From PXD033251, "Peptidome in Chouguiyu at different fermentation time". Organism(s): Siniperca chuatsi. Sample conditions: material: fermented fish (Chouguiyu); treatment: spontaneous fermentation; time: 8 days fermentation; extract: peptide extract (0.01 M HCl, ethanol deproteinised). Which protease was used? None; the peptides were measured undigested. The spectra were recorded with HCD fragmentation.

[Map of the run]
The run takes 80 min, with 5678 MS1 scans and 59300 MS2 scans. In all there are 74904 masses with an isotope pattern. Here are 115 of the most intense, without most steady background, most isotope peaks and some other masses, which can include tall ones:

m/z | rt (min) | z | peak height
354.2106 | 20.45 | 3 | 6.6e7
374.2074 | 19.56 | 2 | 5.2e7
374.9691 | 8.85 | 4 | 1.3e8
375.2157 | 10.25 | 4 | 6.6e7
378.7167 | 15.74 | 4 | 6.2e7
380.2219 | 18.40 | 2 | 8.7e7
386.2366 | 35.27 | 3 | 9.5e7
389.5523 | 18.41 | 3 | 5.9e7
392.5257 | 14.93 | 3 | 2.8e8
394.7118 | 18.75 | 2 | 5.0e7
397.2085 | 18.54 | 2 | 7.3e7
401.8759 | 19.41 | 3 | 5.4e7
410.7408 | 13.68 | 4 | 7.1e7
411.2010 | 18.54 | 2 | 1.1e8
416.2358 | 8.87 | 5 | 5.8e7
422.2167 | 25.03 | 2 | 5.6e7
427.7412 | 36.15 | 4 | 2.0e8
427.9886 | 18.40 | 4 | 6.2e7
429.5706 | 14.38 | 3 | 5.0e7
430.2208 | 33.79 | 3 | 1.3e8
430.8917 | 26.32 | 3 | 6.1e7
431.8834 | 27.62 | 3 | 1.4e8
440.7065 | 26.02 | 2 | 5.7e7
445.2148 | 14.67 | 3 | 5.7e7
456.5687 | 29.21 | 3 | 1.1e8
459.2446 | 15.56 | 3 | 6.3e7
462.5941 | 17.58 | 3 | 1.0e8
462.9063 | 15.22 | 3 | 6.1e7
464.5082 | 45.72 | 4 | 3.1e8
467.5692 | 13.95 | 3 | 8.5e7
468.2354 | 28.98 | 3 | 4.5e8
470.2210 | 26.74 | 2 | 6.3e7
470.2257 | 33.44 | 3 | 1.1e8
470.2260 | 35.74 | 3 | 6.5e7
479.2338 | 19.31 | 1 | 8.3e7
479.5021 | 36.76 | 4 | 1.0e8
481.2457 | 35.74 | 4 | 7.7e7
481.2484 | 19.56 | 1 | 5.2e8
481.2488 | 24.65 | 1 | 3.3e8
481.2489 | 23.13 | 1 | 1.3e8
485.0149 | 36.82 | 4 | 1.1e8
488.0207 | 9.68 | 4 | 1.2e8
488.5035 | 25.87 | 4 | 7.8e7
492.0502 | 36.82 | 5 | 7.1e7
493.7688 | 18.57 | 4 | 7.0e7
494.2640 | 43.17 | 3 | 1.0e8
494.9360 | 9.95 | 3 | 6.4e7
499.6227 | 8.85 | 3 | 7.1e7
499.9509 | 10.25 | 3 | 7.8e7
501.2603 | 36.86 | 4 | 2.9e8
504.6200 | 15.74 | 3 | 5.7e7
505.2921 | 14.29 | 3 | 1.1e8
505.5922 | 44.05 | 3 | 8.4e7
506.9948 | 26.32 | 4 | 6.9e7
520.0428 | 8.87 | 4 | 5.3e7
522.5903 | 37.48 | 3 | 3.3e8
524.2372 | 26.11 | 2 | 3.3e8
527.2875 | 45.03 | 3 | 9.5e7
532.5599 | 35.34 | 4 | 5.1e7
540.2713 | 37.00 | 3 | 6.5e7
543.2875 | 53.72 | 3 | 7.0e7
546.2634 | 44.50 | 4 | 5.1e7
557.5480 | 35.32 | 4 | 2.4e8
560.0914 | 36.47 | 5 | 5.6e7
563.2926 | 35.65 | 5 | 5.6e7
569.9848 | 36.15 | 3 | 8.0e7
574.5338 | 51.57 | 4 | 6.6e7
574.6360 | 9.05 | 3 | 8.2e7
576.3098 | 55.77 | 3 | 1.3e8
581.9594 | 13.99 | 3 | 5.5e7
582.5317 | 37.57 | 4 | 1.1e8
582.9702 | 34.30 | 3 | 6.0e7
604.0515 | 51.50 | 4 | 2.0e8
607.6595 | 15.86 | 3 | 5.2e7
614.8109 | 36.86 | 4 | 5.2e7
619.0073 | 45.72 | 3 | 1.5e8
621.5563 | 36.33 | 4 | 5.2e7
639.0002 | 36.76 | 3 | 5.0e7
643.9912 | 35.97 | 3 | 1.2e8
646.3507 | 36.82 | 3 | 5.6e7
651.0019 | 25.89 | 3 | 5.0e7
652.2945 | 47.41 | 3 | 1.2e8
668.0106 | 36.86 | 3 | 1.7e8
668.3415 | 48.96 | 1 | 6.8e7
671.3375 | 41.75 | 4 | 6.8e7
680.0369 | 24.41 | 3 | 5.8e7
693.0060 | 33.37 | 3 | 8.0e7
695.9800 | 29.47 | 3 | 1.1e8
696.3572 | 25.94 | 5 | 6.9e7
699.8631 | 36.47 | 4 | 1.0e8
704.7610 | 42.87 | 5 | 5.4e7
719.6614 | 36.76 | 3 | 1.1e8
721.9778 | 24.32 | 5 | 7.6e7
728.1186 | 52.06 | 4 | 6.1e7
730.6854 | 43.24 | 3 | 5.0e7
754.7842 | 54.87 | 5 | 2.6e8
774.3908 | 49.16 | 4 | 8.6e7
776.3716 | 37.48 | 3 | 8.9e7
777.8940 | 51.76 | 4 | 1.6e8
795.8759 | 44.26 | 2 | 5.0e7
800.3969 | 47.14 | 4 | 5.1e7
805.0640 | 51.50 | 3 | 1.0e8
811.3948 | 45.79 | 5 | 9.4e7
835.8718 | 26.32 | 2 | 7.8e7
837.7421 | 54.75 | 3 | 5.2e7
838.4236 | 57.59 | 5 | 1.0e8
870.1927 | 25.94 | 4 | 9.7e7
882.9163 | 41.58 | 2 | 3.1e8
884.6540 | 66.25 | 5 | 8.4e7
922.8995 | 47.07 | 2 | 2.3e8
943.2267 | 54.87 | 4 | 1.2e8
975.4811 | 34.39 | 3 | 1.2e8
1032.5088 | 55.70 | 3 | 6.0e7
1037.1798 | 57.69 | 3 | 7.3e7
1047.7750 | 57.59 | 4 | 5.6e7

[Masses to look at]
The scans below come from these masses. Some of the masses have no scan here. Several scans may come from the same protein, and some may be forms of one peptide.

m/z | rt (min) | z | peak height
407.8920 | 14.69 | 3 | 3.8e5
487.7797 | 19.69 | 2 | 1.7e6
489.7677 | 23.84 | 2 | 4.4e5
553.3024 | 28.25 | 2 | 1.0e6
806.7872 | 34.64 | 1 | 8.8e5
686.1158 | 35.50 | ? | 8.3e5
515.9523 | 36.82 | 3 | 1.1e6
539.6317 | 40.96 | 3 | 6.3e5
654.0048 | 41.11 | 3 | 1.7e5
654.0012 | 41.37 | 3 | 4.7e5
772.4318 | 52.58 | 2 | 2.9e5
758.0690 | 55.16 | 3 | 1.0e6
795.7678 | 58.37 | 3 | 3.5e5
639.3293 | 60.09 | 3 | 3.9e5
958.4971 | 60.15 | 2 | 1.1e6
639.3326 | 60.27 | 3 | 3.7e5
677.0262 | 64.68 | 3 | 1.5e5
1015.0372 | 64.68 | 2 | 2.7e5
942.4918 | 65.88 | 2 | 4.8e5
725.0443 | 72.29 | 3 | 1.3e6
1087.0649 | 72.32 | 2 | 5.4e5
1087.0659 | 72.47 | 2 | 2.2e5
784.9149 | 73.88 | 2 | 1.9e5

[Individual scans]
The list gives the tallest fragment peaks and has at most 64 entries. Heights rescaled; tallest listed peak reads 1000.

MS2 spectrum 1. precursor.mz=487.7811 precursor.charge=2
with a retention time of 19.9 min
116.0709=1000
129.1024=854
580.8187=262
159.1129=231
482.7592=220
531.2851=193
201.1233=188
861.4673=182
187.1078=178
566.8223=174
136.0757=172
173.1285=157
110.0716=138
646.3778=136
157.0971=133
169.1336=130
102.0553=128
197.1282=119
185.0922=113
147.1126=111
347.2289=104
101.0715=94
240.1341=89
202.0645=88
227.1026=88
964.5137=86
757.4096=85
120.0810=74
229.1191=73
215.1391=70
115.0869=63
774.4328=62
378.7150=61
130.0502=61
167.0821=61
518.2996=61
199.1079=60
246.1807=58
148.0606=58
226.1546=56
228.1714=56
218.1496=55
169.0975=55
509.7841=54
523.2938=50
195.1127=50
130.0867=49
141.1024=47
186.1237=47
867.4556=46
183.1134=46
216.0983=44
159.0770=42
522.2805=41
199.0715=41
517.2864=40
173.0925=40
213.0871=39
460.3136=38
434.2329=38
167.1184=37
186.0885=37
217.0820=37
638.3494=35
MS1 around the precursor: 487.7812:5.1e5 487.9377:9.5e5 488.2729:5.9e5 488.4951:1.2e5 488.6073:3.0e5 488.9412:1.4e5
Leading candidate: ISQGEITVK
ID confidence: firm
Protein: Fast skeletal muscle myosin heavy chain isoform 3 (G0YU50, Siniperca chuatsi)
Matched peaks:
ion	m/z
imm. Q	101.0715
imm. E	102.0553
y1-H2O	129.1024
y1-NH3	130.0867
y1	147.1126
a2	173.1285
b2-H2O	183.1134
b2	201.1233
y2-H2O	228.1714
y2	246.1807
y3	347.2289
y7-H2O 2+	378.7150
y4	460.3136
y6	646.3778
y7-NH3	757.4096
y7	774.4328
y8	861.4673

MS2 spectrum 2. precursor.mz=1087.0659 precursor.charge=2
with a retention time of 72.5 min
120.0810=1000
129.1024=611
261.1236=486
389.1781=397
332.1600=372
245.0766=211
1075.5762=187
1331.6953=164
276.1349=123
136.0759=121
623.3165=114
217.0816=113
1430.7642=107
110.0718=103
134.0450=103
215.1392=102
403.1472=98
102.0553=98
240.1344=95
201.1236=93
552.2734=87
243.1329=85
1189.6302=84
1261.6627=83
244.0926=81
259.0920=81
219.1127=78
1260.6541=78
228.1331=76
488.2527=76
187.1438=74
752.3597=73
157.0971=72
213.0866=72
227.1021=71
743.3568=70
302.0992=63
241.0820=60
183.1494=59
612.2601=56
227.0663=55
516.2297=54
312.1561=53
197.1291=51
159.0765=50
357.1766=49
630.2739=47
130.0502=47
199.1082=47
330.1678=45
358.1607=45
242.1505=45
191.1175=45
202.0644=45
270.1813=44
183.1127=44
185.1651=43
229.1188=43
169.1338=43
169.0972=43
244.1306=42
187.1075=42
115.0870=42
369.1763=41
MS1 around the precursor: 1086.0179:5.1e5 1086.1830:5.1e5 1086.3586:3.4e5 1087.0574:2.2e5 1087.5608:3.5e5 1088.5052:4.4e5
Leading candidate: GSLEDQIVAANPLLEAYGNAK
ID confidence: good
Protein: Fast skeletal muscle myosin heavy chain isoform 3 (G0YU50, Siniperca chuatsi)
Matched peaks:
ion	m/z
imm. E	102.0553
y1-H2O	129.1024
imm. Y	136.0759
y2-NH3	201.1236
b3-H2O	240.1344
b4-H2O	369.1763
y5	552.2734
b6-H2O	612.2601
y6	623.3165
b6	630.2739
b7	743.3568
y7	752.3597
y10	1075.5762
y11	1189.6302
y12	1260.6541
y12 isotope	1261.6627
y13	1331.6953
y14	1430.7642

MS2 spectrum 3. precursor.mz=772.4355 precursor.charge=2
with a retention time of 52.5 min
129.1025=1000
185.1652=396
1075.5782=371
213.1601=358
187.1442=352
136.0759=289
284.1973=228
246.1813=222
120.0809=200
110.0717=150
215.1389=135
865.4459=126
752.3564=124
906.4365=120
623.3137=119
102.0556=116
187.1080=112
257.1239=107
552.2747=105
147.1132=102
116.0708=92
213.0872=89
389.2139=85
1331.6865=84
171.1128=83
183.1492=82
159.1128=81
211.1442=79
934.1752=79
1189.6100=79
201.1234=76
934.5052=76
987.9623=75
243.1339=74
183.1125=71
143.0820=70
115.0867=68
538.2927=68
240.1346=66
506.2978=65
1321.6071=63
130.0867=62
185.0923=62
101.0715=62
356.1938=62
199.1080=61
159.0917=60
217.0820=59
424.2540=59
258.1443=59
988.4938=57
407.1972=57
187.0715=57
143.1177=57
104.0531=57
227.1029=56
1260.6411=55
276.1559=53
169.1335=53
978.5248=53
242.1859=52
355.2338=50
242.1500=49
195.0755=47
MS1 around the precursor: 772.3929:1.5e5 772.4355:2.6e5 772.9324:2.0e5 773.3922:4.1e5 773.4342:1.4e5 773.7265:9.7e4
Relative to scan 2, this peptide measures about 629.26 Da lighter. The peaks in common include that scan's y5, y6, y7, y10, y11, y12 and y13.
Leading candidate: IVAANPLLEAYGNAK
ID confidence: good
Protein: Fast skeletal muscle myosin heavy chain isoform 3 (G0YU50, Siniperca chuatsi)
Matched peaks:
ion	m/z
imm. E	102.0556
y1-H2O	129.1025
y1-NH3	130.0867
imm. Y	136.0759
y1	147.1132
a2	185.1652
y2-NH3	201.1234
b2	213.1601
internal VAA	242.1500
internal AAN	257.1239
b3	284.1973
b4	355.2338
internal VAAN	356.1938
y4	389.2139
y10 2+	538.2927
y5	552.2747
y6	623.3137
y7	752.3564
y8	865.4459
y9	978.5248
y10	1075.5782
y11	1189.6100
y12	1260.6411
y13	1331.6865

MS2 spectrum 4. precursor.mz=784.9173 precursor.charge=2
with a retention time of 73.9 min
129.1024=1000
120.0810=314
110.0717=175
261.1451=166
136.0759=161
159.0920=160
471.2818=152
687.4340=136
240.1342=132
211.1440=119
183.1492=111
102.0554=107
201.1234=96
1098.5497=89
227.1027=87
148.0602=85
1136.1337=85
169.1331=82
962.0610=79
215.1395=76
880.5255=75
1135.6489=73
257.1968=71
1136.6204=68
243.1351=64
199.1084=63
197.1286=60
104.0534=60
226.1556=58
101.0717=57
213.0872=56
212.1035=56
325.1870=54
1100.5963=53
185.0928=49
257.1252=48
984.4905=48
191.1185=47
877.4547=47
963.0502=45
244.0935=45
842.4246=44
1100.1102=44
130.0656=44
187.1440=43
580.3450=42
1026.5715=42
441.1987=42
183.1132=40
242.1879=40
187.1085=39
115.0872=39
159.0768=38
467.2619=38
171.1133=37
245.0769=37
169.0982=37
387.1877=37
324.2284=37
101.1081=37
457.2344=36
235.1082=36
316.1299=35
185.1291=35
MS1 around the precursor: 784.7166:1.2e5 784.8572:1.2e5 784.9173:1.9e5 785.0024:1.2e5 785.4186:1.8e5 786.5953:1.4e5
Leading candidate: GSLEDQIVAANPLLE
ID confidence: good
Protein: Fast skeletal muscle myosin heavy chain isoform 3 (G0YU50, Siniperca chuatsi)
Matched peaks:
ion	m/z
imm. Q	101.0717
imm. E	102.0554
y1	148.0602
b3-H2O	240.1342
y2-H2O	243.1351
y2	261.1451
b4	387.1877
y4	471.2818
b8	842.4246
b10	984.4905
b11	1098.5497

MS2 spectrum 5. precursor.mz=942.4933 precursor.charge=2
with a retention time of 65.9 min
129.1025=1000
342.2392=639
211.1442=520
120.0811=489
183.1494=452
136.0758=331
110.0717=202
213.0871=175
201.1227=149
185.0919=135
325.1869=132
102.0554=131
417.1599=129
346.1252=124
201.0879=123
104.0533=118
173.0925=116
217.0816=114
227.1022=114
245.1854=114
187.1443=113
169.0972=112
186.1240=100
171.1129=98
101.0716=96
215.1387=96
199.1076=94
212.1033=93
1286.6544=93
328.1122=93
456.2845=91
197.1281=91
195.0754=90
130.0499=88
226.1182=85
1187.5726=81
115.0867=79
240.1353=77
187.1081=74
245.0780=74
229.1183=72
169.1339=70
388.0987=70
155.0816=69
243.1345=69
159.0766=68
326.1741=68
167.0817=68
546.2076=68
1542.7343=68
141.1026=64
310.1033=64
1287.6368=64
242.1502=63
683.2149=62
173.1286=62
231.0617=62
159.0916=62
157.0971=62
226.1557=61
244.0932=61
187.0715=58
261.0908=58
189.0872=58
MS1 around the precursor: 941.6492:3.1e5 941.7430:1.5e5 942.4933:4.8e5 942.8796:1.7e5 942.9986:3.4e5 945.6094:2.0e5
Leading candidate: GKMQGSLEDQIVAANPLL
ID confidence: good
Protein: Fast skeletal muscle myosin heavy chain isoform 3 (G0YU50, Siniperca chuatsi)
Matched peaks:
ion	m/z
imm. Q	101.0716
imm. E	102.0554
imm. M	104.0533
b2-NH3	169.0972
b2	186.1240
y2	245.1854
y3	342.2392
y4	456.2845
b11	1187.5726
b12	1286.6544
b15	1542.7343

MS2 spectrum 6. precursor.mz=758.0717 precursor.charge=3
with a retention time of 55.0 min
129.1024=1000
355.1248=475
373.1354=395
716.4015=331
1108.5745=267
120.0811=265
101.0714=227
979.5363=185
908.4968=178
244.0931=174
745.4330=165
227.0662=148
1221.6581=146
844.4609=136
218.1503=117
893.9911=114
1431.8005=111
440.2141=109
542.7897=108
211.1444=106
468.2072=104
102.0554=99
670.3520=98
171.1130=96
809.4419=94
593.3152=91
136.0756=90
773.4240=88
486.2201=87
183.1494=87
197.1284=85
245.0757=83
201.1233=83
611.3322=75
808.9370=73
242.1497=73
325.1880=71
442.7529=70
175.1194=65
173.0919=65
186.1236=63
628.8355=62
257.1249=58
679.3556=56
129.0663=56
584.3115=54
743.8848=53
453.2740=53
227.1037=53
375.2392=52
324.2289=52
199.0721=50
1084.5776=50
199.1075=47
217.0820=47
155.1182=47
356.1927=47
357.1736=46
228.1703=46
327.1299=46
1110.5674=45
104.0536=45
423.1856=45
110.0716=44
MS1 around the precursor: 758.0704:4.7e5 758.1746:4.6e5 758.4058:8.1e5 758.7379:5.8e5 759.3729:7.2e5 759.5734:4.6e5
Leading candidate: EDQIVAANPLLEAYGNAKTVR
ID confidence: firm
Protein: Fast skeletal muscle myosin heavy chain isoform 3 (G0YU50, Siniperca chuatsi)
Matched peaks:
ion	m/z
imm. Q	101.0714
a1	102.0554
imm. Y	136.0756
internal VA	171.1130
y1	175.1194
internal PL-CO	183.1494
internal TV	201.1233
internal PL	211.1444
a2	217.0820
b2-H2O	227.0662
internal QI	242.1497
internal DQ	244.0931
b2	245.0757
internal AAN	257.1249
internal PLL	324.2289
internal NPL	325.1880
b3-H2O	355.1248
internal VAAN	356.1927
b3	373.1354
y3	375.2392
internal PLLE	453.2740
b4-H2O	468.2072
b4	486.2201
y11 2+	611.3322
y13 2+	716.4015
y7	745.4330
y14 2+	773.4240
y15 2+	808.9370
y15 2+ isotope	809.4419
y16 2+	844.4609
y17 2+	893.9911
y8	908.4968
y9	979.5363
y10	1108.5745
y11	1221.6581
y13	1431.8005

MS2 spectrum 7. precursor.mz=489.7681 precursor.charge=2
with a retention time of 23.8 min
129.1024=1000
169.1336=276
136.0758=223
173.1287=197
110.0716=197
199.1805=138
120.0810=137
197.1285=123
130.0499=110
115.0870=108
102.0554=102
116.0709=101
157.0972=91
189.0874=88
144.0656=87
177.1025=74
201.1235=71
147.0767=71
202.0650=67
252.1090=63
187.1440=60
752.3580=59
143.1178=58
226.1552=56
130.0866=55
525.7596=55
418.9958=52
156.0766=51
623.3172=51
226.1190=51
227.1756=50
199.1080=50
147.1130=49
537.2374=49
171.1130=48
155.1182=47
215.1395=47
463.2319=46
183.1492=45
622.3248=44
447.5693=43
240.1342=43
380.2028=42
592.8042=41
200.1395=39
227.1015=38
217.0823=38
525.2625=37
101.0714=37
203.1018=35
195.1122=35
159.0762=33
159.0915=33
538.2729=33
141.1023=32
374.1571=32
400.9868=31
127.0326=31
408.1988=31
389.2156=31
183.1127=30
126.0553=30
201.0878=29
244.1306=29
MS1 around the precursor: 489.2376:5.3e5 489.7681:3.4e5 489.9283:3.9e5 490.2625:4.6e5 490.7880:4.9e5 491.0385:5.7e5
Relative to scan 3, this peptide measures about 565.33 Da lighter. Shared peaks include scan 3's y1, y4, y6 and y7.
Leading candidate: LLEAYGNAK
ID confidence: fair
Protein: Fast skeletal muscle myosin heavy chain isoform 3 (G0YU50, Siniperca chuatsi), if the peptide is right
Matched peaks:
ion	m/z
imm. E	102.0554
y1-H2O	129.1024
y1-NH3	130.0866
imm. Y	136.0758
y1	147.1130
y4 2+	195.1122
a2	199.1805
y2-H2O	200.1395
y2-NH3	201.1235
b2	227.1756
y4	389.2156
y6	623.3172
y7	752.3580

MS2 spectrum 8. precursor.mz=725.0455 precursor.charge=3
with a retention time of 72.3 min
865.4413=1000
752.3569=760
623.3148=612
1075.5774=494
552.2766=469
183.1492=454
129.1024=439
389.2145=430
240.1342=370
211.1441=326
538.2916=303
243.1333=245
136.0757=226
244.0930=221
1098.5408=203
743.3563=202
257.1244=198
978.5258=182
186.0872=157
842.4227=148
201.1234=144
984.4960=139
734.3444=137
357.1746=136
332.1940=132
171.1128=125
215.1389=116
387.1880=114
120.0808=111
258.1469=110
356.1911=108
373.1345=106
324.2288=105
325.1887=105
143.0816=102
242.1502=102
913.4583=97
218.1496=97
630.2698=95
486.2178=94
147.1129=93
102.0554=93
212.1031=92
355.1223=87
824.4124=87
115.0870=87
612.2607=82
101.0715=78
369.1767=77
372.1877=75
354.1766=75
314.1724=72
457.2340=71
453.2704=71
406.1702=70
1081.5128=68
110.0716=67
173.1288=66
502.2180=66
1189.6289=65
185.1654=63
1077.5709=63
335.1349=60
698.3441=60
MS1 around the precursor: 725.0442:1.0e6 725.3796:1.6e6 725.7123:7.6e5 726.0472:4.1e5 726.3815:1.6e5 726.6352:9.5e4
The same neutral mass as scan 2, at another charge and at about the same time. The peaks in common include that scan's b6, b7, y5, y6, y7, y10 and y11.
Leading candidate: GSLEDQIVAANPLLEAYGNAK
ID confidence: firm
Protein: Fast skeletal muscle myosin heavy chain isoform 3 (G0YU50, Siniperca chuatsi)
Matched peaks:
ion	m/z
imm. Q	101.0715
imm. E	102.0554
internal AA-CO	115.0870
y1-H2O	129.1024
imm. Y	136.0757
internal AA	143.0816
y1	147.1129
internal VA	171.1128
internal PL-CO	183.1492
internal AN	186.0872
y2-NH3	201.1234
internal PL	211.1441
internal NP	212.1031
internal LE-CO	215.1389
y2	218.1496
b3-H2O	240.1342
internal QI	242.1502
internal LE	243.1333
internal DQ	244.0930
internal AAN	257.1244
b3	258.1469
internal LEA	314.1724
internal PLL	324.2288
internal NPL	325.1887
y3	332.1940
internal YGN	335.1349
internal AANP	354.1766
internal EDQ-H2O	355.1223
internal VAAN	356.1911
internal DQI	357.1746
b4-H2O	369.1767
y4-NH3	372.1877
internal EDQ	373.1345
b4	387.1880
y4	389.2145
internal AYGN	406.1702
internal PLLE	453.2704
internal LEDQ	486.2178
b5	502.2180
y10 2+	538.2916
y5	552.2766
b6-H2O	612.2607
y6	623.3148
b6	630.2698
y7-H2O	734.3444
b7	743.3563
y7	752.3569
b8-H2O	824.4124
b8	842.4227
y8	865.4413
b9	913.4583
y9	978.5258
b10	984.4960
y10	1075.5774
b11-NH3	1081.5128
b11	1098.5408
y11	1189.6289

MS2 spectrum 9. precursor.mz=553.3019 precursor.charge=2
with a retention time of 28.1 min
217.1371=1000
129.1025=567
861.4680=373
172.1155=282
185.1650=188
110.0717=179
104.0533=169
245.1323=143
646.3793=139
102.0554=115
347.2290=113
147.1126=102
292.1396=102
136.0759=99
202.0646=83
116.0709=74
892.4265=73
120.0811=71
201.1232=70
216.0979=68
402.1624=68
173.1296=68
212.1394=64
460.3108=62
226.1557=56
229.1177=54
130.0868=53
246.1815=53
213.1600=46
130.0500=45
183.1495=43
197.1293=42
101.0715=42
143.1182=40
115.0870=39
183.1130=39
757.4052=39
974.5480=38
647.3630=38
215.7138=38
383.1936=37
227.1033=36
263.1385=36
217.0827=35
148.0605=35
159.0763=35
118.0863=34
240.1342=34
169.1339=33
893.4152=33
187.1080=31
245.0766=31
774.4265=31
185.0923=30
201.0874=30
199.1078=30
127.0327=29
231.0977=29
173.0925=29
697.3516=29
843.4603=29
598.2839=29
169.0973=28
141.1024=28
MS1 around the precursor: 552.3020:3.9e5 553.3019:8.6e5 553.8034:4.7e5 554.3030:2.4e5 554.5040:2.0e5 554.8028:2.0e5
Relative to scan 1, the neutral mass is about 131.04 Da heavier. Shared peaks include that scan's y1, y2, y3, y4, y6, y7 and y8.
Leading candidate: MISQGEITVK
ID confidence: firm
Protein: Fast skeletal muscle myosin heavy chain isoform 3 (G0YU50, Siniperca chuatsi)
Matched peaks:
ion	m/z
imm. Q	101.0715
imm. E	102.0554
imm. M	104.0533
y1-H2O	129.1025
y1-NH3	130.0868
y1	147.1126
internal IS-CO	173.1296
internal IS-H2O	183.1130
internal IS	201.1232
internal SQ	216.0979
a2	217.1371
b2	245.1323
y2	246.1815
y3	347.2290
internal SQGE	402.1624
y4	460.3108
y6	646.3793
y7-NH3	757.4052
y7	774.4265
y8-H2O	843.4603
y8	861.4680
y9	974.5480

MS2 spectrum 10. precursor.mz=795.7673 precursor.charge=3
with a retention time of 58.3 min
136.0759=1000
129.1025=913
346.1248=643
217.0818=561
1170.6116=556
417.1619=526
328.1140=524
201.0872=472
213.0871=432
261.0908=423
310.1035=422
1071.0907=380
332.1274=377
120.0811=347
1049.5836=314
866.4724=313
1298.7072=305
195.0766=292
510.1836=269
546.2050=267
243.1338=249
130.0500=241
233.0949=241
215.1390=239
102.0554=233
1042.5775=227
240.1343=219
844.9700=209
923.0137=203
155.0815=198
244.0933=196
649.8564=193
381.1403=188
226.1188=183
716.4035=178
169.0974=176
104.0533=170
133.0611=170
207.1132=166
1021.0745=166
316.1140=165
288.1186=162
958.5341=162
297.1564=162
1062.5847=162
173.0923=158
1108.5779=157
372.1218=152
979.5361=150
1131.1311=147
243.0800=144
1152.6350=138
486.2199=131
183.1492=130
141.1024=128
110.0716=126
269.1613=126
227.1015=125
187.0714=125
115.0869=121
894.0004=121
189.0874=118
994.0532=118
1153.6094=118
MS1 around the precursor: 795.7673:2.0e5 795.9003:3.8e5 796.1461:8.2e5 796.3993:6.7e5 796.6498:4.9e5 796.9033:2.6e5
Compared with scan 6, this peptide measures about 113.09 Da heavier. Recurring here: that scan's y9, y10, y13 2+ and y17 2+. Shifted by that mass: scan 6's b3 to 486.2199 (b4 here).
Leading candidate: LEDQIVAANPLLEAYGNAKTVR
ID confidence: good
Protein: Fast skeletal muscle myosin heavy chain isoform 3 (G0YU50, Siniperca chuatsi)
Matched peaks:
ion	m/z
imm. E	102.0554
imm. Y	136.0759
a2	215.1390
b2	243.1338
b4	486.2199
y13 2+	716.4035
y17 2+	894.0004
y9	979.5361
y10	1108.5779

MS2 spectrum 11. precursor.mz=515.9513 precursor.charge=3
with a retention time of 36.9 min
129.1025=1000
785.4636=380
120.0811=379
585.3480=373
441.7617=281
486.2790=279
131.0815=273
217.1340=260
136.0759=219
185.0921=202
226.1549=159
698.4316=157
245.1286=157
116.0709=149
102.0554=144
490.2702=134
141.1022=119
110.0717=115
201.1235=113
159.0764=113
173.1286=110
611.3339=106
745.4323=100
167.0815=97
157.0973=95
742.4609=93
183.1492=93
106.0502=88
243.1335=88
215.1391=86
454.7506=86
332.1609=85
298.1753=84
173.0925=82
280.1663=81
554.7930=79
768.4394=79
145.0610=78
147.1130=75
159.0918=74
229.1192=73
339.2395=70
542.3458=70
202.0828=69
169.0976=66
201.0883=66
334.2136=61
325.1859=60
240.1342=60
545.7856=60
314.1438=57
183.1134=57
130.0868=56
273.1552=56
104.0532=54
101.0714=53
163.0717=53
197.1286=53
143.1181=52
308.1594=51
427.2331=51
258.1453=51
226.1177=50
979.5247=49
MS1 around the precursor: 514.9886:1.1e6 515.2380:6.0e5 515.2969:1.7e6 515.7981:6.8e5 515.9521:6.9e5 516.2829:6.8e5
Relative to scan 6, the neutral mass is about 726.36 Da lighter. The peaks in common include scan 6's y7, y9 and y11 2+.
Leading candidate: NPLLEAYGNAKTVR
ID confidence: good
Protein: Fast skeletal muscle myosin heavy chain isoform 3 (G0YU50, Siniperca chuatsi)
Matched peaks:
ion	m/z
imm. E	102.0554
imm. Y	136.0759
b3-NH3	308.1594
b3	325.1859
y8 2+	454.7506
y9 2+	490.2702
y10-H2O 2+	545.7856
y10 2+	554.7930
y11 2+	611.3339
y7	745.4323
y9	979.5247

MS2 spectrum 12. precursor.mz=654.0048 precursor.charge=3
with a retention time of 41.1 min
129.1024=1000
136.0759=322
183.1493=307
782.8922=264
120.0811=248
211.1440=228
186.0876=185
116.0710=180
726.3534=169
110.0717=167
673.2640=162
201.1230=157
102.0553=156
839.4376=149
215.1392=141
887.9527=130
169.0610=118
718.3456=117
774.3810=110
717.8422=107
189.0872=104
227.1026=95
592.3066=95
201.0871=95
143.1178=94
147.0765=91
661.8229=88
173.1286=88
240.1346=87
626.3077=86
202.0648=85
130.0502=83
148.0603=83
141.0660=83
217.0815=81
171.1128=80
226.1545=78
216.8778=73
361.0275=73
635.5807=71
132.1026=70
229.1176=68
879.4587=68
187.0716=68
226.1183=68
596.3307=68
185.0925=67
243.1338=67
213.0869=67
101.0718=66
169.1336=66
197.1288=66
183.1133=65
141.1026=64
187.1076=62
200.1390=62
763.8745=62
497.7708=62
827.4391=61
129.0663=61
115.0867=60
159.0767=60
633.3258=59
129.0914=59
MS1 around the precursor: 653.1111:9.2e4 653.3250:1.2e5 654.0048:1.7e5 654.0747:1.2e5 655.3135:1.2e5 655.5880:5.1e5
Leading candidate: ANPLLEAYGNAKTVRNDN
ID confidence: good
Protein: Fast skeletal muscle myosin heavy chain isoform 3 (G0YU50, Siniperca chuatsi)
Matched peaks:
ion	m/z
imm. E	102.0553
imm. Y	136.0759
b2-NH3	169.0610
b2	186.0876
y16 3+	592.3066
y11 2+	626.3077
y12 2+	661.8229
y13-NH3 2+	717.8422
y6	718.3456
y13 2+	726.3534
y14-NH3 2+	774.3810
y14 2+	782.8922
y15 2+	839.4376
y16-NH3 2+	879.4587
y16 2+	887.9527

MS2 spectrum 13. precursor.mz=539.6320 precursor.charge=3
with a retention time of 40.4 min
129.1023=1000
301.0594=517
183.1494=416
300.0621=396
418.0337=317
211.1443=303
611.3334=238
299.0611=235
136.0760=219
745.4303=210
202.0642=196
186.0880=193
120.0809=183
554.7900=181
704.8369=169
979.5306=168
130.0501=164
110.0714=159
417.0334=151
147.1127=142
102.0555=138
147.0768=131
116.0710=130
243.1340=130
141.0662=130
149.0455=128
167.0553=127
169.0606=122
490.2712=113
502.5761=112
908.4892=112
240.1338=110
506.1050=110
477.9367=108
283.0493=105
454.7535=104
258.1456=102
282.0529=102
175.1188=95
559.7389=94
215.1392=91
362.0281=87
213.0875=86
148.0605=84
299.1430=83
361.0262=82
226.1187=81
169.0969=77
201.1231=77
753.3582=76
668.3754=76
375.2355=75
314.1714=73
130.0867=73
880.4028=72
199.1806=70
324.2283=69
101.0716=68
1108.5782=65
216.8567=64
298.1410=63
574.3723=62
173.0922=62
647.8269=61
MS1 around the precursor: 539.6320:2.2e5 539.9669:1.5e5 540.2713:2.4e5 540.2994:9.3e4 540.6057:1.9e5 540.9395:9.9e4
Against scan 11, the neutral mass is about 71.04 Da heavier. Shared peaks include that scan's y7, y8 2+, y9, y9 2+, y10 2+ and y11 2+.
Leading candidate: ANPLLEAYGNAKTVR
ID confidence: firm
Protein: Fast skeletal muscle myosin heavy chain isoform 3 (G0YU50, Siniperca chuatsi)
Matched peaks:
ion	m/z
imm. E	102.0555
imm. Y	136.0760
b2-NH3	169.0606
y1	175.1188
b2	186.0880
internal LEA	314.1714
internal PLL	324.2283
y3	375.2355
y8 2+	454.7535
y13 3+	477.9367
y9 2+	490.2712
y10 2+	554.7900
y5	574.3723
y11 2+	611.3334
y7	745.4303
y8	908.4892
y9	979.5306
y10	1108.5782

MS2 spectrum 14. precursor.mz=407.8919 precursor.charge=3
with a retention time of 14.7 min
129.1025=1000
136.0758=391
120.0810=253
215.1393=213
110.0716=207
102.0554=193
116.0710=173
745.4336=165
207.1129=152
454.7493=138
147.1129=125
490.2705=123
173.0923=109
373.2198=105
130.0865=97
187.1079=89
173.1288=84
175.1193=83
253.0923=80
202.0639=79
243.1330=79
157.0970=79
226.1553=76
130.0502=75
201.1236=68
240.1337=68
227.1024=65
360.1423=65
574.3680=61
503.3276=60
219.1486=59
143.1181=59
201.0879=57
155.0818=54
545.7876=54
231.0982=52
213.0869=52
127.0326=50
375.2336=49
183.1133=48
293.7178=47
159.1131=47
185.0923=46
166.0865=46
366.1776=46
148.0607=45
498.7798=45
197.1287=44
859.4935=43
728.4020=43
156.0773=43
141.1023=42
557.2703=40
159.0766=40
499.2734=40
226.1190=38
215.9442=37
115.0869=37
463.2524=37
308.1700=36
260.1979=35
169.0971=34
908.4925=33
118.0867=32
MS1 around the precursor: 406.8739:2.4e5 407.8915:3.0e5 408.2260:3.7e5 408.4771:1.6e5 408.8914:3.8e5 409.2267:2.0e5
Relative to scan 11, the neutral mass is about 324.18 Da lighter. The peaks in common include that scan's y7, y8 2+ and y9 2+.
Leading candidate: LEAYGNAKTVR
ID confidence: firm
Protein: Fast skeletal muscle myosin heavy chain isoform 3 (G0YU50, Siniperca chuatsi)
Matched peaks:
ion	m/z
imm. E	102.0554
imm. Y	136.0758
y1	175.1193
a2	215.1393
b2	243.1330
y7 2+	373.2198
y3	375.2336
y8 2+	454.7493
y9 2+	490.2705
y4	503.3276
y10-H2O 2+	545.7876
y5	574.3680
y7-NH3	728.4020
y7	745.4336
y8	908.4925

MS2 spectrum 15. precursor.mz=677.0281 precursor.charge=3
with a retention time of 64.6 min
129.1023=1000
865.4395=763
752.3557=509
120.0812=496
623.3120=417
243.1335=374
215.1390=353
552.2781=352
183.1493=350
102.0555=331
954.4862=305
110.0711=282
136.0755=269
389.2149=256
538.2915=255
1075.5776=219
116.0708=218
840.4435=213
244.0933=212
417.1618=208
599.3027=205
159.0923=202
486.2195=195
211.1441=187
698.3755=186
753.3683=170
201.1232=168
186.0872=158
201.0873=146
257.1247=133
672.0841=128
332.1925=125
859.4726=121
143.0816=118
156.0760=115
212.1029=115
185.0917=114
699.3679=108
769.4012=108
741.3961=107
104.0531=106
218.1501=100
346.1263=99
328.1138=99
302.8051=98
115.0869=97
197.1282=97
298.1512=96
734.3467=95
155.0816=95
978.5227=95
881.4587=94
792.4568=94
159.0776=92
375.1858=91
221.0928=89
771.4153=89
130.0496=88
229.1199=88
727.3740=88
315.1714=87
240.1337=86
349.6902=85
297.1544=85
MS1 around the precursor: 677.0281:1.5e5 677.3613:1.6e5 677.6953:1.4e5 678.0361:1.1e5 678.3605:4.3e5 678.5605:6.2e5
Compared with scan 8, the neutral mass is about 144.05 Da lighter. Recurring here: that scan's y4, y5, y6, y7, y8, y9, y10 and y10 2+. Shifted by that mass: that scan's b4 to 243.1335 (b2 here), b6 to 486.2195 (b4 here), b7 to 599.3027 (b5 here), b8 to 698.3755 (b6 here), b9 to 769.4012 (b7 here).
Leading candidate: LEDQIVAANPLLEAYGNAK
ID confidence: firm
Protein: Fast skeletal muscle myosin heavy chain isoform 3 (G0YU50, Siniperca chuatsi)
Matched peaks:
ion	m/z
imm. E	102.0555
internal AA-CO	115.0869
y1-H2O	129.1023
imm. Y	136.0755
internal AA	143.0816
internal PL-CO	183.1493
internal AN	186.0872
internal EA	201.0873
y2-NH3	201.1232
internal PL	211.1441
internal NP	212.1029
a2	215.1390
y2	218.1501
internal YG	221.0928
b2	243.1335
internal DQ	244.0933
internal AAN	257.1247
y3	332.1925
y4	389.2149
b4	486.2195
y10 2+	538.2915
y5	552.2781
b5	599.3027
y6	623.3120
b6	698.3755
y7-H2O	734.3467
y7	752.3557
b7	769.4012
b8	840.4435
y8	865.4395
b9	954.4862
y9	978.5227
y10	1075.5776

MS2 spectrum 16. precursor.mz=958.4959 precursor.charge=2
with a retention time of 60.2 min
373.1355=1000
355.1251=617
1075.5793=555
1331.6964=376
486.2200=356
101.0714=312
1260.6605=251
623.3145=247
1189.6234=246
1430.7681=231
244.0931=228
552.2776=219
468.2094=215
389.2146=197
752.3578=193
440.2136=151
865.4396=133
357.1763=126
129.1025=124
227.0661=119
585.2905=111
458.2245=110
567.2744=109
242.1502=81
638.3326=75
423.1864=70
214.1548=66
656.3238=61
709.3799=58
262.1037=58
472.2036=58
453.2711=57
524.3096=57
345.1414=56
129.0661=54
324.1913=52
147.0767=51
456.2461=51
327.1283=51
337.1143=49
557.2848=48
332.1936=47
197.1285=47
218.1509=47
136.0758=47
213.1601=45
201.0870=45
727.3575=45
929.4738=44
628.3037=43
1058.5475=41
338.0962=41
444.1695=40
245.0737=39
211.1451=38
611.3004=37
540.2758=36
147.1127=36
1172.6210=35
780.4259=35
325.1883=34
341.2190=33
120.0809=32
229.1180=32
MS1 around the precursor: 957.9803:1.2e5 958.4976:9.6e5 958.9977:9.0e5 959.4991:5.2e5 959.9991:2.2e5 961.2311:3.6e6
Compared with scan 15, this peptide measures about 113.09 Da lighter. Shared peaks include that scan's y2, y3, y4, y5, y6, y7, y8 and y10. Shifted by that mass: scan 15's b4 to 373.1355 (b3 here), b5 to 486.2200 (b4 here), b6 to 585.2905 (b5 here), b7 to 656.3238 (b6 here), b8 to 727.3575 (b7 here).
Leading candidate: EDQIVAANPLLEAYGNAK
ID confidence: firm
Protein: Fast skeletal muscle myosin heavy chain isoform 3 (G0YU50, Siniperca chuatsi)
Matched peaks:
ion	m/z
imm. Q	101.0714
y1-H2O	129.1025
imm. Y	136.0758
y1	147.1127
internal EA	201.0870
internal PL	211.1451
internal IV	213.1601
internal QI-CO	214.1548
y2	218.1509
b2-H2O	227.0661
internal QI	242.1502
internal DQ	244.0931
b2	245.0737
internal NPL	325.1883
y3	332.1936
internal QIV	341.2190
a3	345.1414
b3-H2O	355.1251
internal DQI	357.1763
b3	373.1355
y4	389.2146
internal PLLE	453.2711
internal DQIV	456.2461
a4	458.2245
b4-H2O	468.2094
b4	486.2200
internal PLLEA	524.3096
y5	552.2776
b5-H2O	567.2744
b5	585.2905
y6	623.3145
b6	656.3238
b7	727.3575
y7	752.3578
y8	865.4396
y10-NH3	1058.5475
y10	1075.5793
y11	1189.6234
y12	1260.6605
y13	1331.6964
y14	1430.7681

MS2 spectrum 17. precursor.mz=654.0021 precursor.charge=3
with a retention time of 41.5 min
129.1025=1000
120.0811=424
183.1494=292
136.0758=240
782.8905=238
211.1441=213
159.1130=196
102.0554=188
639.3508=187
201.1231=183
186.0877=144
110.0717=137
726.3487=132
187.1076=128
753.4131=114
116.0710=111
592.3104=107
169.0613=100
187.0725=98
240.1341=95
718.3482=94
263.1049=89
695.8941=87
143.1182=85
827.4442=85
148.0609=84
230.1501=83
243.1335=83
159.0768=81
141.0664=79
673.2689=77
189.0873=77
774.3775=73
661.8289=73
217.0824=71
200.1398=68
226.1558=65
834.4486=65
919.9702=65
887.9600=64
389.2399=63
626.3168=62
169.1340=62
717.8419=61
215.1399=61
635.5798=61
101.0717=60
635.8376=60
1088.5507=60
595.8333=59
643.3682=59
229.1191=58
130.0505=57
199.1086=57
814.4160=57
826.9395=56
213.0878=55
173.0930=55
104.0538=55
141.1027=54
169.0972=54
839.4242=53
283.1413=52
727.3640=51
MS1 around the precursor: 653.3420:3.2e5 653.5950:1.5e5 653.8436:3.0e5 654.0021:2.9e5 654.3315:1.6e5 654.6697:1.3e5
The same precursor as scan 12 and at about the same time. The peaks in common include that scan's y6, y11 2+, y12 2+, y13 2+, y14 2+, y15 2+, y16 2+ and y16 3+.
Leading candidate: ANPLLEAYGNAKTVRNDN
ID confidence: good
Protein: Fast skeletal muscle myosin heavy chain isoform 3 (G0YU50, Siniperca chuatsi)
Matched peaks:
ion	m/z
imm. E	102.0554
imm. Y	136.0758
b2-NH3	169.0613
b2	186.0877
b3	283.1413
y16 3+	592.3104
y11 2+	626.3168
y12 2+	661.8289
y13-NH3 2+	717.8419
y6	718.3482
y13 2+	726.3487
y14-NH3 2+	774.3775
y14 2+	782.8905
y15 2+	839.4242
y16 2+	887.9600
y10	1088.5507

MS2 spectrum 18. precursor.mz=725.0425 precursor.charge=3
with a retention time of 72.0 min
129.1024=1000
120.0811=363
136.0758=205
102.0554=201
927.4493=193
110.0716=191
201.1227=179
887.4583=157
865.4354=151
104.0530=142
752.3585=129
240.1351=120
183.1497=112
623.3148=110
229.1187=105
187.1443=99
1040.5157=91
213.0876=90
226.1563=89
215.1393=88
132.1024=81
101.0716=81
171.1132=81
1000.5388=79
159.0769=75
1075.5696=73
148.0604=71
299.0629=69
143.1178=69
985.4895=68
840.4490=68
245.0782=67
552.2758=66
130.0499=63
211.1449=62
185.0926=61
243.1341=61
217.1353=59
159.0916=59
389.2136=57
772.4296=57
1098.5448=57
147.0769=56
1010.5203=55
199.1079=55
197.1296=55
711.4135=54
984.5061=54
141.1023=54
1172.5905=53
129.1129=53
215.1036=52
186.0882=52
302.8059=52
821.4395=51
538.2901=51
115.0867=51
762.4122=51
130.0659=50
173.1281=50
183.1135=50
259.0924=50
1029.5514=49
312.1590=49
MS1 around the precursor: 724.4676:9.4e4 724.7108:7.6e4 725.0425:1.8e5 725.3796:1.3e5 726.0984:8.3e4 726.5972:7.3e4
Same precursor as scan 8 and at about the same time. Recurring here: that scan's b11, y4, y5, y6, y7, y8, y10 and y10 2+.
Leading candidate: GSLEDQIVAANPLLEAYGNAK
ID confidence: good
Protein: Fast skeletal muscle myosin heavy chain isoform 3 (G0YU50, Siniperca chuatsi)
Matched peaks:
ion	m/z
imm. Q	101.0716
imm. E	102.0554
y1-H2O	129.1024
imm. Y	136.0758
y2-NH3	201.1227
b3-H2O	240.1351
y6 2+	312.1590
y4	389.2136
y10 2+	538.2901
y5	552.2758
y6	623.3148
y7	752.3585
y15 2+	772.4296
y8	865.4354
b10	984.5061
y10	1075.5696
b11	1098.5448
y11-NH3	1172.5905

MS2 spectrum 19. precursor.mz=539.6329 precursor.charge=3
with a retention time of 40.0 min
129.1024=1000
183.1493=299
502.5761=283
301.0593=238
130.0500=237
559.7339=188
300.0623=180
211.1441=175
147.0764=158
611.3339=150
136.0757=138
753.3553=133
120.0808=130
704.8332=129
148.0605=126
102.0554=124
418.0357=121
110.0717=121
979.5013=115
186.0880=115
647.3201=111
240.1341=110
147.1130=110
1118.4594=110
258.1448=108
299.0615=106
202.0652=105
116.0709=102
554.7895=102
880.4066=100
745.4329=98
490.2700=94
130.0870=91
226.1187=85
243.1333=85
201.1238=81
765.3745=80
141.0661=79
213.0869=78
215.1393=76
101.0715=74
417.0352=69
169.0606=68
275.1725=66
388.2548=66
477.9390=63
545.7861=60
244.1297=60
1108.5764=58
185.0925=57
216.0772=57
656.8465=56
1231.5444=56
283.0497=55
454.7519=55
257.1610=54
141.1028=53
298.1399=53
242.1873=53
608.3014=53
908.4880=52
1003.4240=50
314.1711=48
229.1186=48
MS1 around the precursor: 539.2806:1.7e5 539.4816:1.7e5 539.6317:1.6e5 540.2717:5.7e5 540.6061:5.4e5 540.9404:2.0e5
Same precursor as scan 13 and at about the same time. The peaks in common include that scan's y7, y8, y8 2+, y9 2+, y10, y10 2+, y11 2+ and y13 3+.
Leading candidate: ANPLLEAYGNAKTVR
ID confidence: good
Protein: Fast skeletal muscle myosin heavy chain isoform 3 (G0YU50, Siniperca chuatsi)
Matched peaks:
ion	m/z
imm. E	102.0554
imm. Y	136.0757
b2-NH3	169.0606
b2	186.0880
y2-NH3	257.1610
y8 2+	454.7519
y13 3+	477.9390
y9 2+	490.2700
y10-H2O 2+	545.7861
y10 2+	554.7895
y11 2+	611.3339
y7	745.4329
y8	908.4880
y10	1108.5764

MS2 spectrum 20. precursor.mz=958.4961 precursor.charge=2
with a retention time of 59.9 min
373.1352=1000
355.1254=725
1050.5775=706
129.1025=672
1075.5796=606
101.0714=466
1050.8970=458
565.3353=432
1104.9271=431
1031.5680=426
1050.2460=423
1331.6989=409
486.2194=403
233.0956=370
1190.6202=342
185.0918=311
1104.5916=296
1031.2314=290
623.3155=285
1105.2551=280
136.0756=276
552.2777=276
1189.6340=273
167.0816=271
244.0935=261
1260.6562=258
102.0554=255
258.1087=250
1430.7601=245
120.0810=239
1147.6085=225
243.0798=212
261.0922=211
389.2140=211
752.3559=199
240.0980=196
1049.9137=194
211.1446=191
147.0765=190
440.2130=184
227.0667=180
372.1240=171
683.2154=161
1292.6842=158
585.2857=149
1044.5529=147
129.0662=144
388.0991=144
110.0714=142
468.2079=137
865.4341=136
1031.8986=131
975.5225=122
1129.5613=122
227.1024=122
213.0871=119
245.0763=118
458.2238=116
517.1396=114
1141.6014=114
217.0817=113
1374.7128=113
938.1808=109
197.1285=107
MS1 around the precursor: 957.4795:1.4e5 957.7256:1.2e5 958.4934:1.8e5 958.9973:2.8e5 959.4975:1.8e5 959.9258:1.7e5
Same precursor as scan 16 and at about the same time. The peaks in common include that scan's y5, y6, y7, y8, y10, y12, y13 and y14.
Leading candidate: EDQIVAANPLLEAYGNAK
ID confidence: firm
Protein: Fast skeletal muscle myosin heavy chain isoform 3 (G0YU50, Siniperca chuatsi)
Matched peaks:
ion	m/z
imm. Q	101.0714
a1	102.0554
y1-H2O	129.1025
imm. Y	136.0756
a2	217.0817
b2-H2O	227.0667
b2	245.0763
b3-H2O	355.1254
b3	373.1352
y4	389.2140
a4	458.2238
b4-H2O	468.2079
b4	486.2194
y5	552.2777
b5	585.2857
y6	623.3155
y7	752.3559
y8	865.4341
y10	1075.5796
b11-NH3	1147.6085
y12	1260.6562
y13	1331.6989
y14	1430.7601

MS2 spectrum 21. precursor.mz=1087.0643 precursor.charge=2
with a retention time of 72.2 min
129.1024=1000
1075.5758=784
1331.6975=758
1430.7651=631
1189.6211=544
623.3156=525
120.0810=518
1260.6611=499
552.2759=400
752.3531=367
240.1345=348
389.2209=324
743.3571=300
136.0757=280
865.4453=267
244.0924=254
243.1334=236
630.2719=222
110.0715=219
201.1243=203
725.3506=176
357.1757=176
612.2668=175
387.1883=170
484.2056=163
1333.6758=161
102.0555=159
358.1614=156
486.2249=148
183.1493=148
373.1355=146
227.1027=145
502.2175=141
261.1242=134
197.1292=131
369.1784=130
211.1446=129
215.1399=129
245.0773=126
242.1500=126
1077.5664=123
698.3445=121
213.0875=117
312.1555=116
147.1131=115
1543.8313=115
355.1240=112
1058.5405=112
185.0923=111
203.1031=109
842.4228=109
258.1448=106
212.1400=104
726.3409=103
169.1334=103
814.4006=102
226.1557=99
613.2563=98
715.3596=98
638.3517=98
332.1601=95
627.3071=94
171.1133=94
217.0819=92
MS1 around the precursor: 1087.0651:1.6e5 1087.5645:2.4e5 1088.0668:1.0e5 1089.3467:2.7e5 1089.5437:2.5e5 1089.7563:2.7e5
The same neutral mass as scan 8, in a different charge state and at about the same time. The peaks in common include scan 8's y1, y4, y5, y6, y7, y8, y10 and y11.
Leading candidate: GSLEDQIVAANPLLEAYGNAK
ID confidence: firm
Protein: Fast skeletal muscle myosin heavy chain isoform 3 (G0YU50, Siniperca chuatsi)
Matched peaks:
ion	m/z
imm. E	102.0555
y1-H2O	129.1024
imm. Y	136.0757
y1	147.1131
internal VA	171.1133
internal PL-CO	183.1493
y2-NH3	201.1243
internal PL	211.1446
internal LE-CO	215.1399
internal ED-CO	217.0819
b3-H2O	240.1345
internal QI	242.1500
internal LE	243.1334
internal DQ	244.0924
internal ED	245.0773
b3	258.1448
internal EDQ-H2O	355.1240
internal DQI	357.1757
internal LED	358.1614
b4-H2O	369.1784
internal EDQ	373.1355
b4	387.1883
y4	389.2209
b5-H2O	484.2056
b5	502.2175
y5	552.2759
b6-H2O	612.2668
y6	623.3156
b6	630.2719
a7	715.3596
b7-H2O	725.3506
b7-NH3	726.3409
b7	743.3571
y7	752.3531
b8	842.4228
y8	865.4453
y20 2+	1058.5405
y10	1075.5758
y11	1189.6211
y12	1260.6611
y13	1331.6975
y14	1430.7651
y15	1543.8313

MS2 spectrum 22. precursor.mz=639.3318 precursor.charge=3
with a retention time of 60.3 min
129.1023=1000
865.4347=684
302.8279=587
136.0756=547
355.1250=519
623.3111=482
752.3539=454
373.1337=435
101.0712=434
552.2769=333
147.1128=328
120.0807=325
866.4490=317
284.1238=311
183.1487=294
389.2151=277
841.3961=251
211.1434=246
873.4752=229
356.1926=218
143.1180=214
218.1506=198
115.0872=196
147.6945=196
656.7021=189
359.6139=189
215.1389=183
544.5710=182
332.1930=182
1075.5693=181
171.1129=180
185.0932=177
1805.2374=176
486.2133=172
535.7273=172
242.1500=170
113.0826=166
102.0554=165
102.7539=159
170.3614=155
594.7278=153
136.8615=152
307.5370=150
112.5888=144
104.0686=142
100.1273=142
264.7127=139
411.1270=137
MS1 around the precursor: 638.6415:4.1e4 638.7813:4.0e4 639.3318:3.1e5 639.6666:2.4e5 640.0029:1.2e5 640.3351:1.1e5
Same neutral mass as scan 16, at another charge and at about the same time. Shared peaks include scan 16's y2, y3, y4, y5, y6, y7, y8 and y10.
Leading candidate: EDQIVAANPLLEAYGNAK
ID confidence: firm
Protein: Fast skeletal muscle myosin heavy chain isoform 3 (G0YU50, Siniperca chuatsi)
Matched peaks:
ion	m/z
imm. Q	101.0712
a1	102.0554
y1-H2O	129.1023
imm. Y	136.0756
y1	147.1128
y2	218.1506
internal VAA	242.1500
y3	332.1930
b3-H2O	355.1250
internal VAAN	356.1926
b3	373.1337
y4	389.2151
b4	486.2133
y5	552.2769
y6	623.3111
y7	752.3539
b8	841.3961
y8	865.4347
y10	1075.5693

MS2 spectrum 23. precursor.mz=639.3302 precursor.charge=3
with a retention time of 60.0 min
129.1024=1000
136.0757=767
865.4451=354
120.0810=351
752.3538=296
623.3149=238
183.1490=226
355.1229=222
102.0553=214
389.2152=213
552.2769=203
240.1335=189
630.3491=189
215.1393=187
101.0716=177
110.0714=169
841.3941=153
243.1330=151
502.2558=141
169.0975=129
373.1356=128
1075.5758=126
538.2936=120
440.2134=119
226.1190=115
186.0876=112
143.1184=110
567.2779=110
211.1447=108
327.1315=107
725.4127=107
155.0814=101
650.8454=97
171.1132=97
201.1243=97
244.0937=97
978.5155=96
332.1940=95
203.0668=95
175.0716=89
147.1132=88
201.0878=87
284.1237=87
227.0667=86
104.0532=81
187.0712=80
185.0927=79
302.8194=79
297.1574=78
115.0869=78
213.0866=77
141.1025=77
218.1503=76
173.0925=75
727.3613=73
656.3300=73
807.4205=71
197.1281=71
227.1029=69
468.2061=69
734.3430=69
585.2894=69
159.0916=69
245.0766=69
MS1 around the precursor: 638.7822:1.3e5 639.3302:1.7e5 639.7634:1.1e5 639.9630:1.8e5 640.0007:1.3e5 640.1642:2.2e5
The same precursor as scan 22 and at about the same time. Shared peaks include that scan's y2, y3, y4, y5, y6, y7, y8 and y10.
Leading candidate: EDQIVAANPLLEAYGNAK
ID confidence: firm
Protein: Fast skeletal muscle myosin heavy chain isoform 3 (G0YU50, Siniperca chuatsi)
Matched peaks:
ion	m/z
imm. Q	101.0716
a1	102.0553
y1-H2O	129.1024
imm. Y	136.0757
internal VA-CO	143.1184
y1	147.1132
internal VA	171.1132
internal EA-CO	173.0925
internal PL-CO	183.1490
internal AN	186.0876
internal EA	201.0878
y2-NH3	201.1243
internal PL	211.1447
internal LE-CO	215.1393
y2	218.1503
b2-H2O	227.0667
internal LE	243.1330
internal DQ	244.0937
b2	245.0766
y3	332.1940
b3-H2O	355.1229
b3	373.1356
y4	389.2152
b4-H2O	468.2061
y10 2+	538.2936
y5	552.2769
b5-H2O	567.2779
b5	585.2894
y6	623.3149
b6	656.3300
b7	727.3613
y7-H2O	734.3430
y7	752.3538
b8	841.3941
y8	865.4451
y9	978.5155
y10	1075.5758

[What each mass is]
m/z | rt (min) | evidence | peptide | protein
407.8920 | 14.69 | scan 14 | LEAYGNAKTVR | Fast skeletal muscle myosin heavy chain isoform 3 (G0YU50)
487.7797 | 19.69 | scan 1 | ISQGEITVK | Fast skeletal muscle myosin heavy chain isoform 3 (G0YU50)
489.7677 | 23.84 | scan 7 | LLEAYGNAK (uncertain) | Fast skeletal muscle myosin heavy chain isoform 3 (G0YU50), if the peptide is right
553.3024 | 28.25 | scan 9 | MISQGEITVK | Fast skeletal muscle myosin heavy chain isoform 3 (G0YU50)
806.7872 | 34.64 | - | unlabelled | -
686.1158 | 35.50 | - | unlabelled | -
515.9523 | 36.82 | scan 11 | NPLLEAYGNAKTVR | Fast skeletal muscle myosin heavy chain isoform 3 (G0YU50)
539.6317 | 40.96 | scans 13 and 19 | ANPLLEAYGNAKTVR | Fast skeletal muscle myosin heavy chain isoform 3 (G0YU50)
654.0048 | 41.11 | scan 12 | ANPLLEAYGNAKTVRNDN | Fast skeletal muscle myosin heavy chain isoform 3 (G0YU50)
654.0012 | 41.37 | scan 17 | ANPLLEAYGNAKTVRNDN | Fast skeletal muscle myosin heavy chain isoform 3 (G0YU50)
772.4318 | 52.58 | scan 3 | IVAANPLLEAYGNAK | Fast skeletal muscle myosin heavy chain isoform 3 (G0YU50)
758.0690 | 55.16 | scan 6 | EDQIVAANPLLEAYGNAKTVR | Fast skeletal muscle myosin heavy chain isoform 3 (G0YU50)
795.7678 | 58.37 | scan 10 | LEDQIVAANPLLEAYGNAKTVR | Fast skeletal muscle myosin heavy chain isoform 3 (G0YU50)
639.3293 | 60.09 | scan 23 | EDQIVAANPLLEAYGNAK | Fast skeletal muscle myosin heavy chain isoform 3 (G0YU50)
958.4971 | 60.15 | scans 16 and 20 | EDQIVAANPLLEAYGNAK | Fast skeletal muscle myosin heavy chain isoform 3 (G0YU50)
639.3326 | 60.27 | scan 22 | EDQIVAANPLLEAYGNAK | Fast skeletal muscle myosin heavy chain isoform 3 (G0YU50)
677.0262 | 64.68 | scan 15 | LEDQIVAANPLLEAYGNAK | Fast skeletal muscle myosin heavy chain isoform 3 (G0YU50)
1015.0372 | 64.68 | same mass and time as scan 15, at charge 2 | LEDQIVAANPLLEAYGNAK | Fast skeletal muscle myosin heavy chain isoform 3 (G0YU50)
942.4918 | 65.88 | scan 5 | GKMQGSLEDQIVAANPLL | Fast skeletal muscle myosin heavy chain isoform 3 (G0YU50)
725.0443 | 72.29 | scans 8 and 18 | GSLEDQIVAANPLLEAYGNAK | Fast skeletal muscle myosin heavy chain isoform 3 (G0YU50)
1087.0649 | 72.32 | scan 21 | GSLEDQIVAANPLLEAYGNAK | Fast skeletal muscle myosin heavy chain isoform 3 (G0YU50)
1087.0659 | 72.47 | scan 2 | GSLEDQIVAANPLLEAYGNAK | Fast skeletal muscle myosin heavy chain isoform 3 (G0YU50)
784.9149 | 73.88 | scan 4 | GSLEDQIVAANPLLE | Fast skeletal muscle myosin heavy chain isoform 3 (G0YU50)

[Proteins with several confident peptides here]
- Scans 1, 2, 3, 4, 5, 6, 8, 9, 10, 11, 12, 13, 14, 15, 16, 17, 18, 19, 20, 21, 22 and 23: 14 peptides of Fast skeletal muscle myosin heavy chain isoform 3 (G0YU50, Siniperca chuatsi). These scans cover residues 212-242 and 314-323 of its 1937 residues. Scan 7 may belong here too.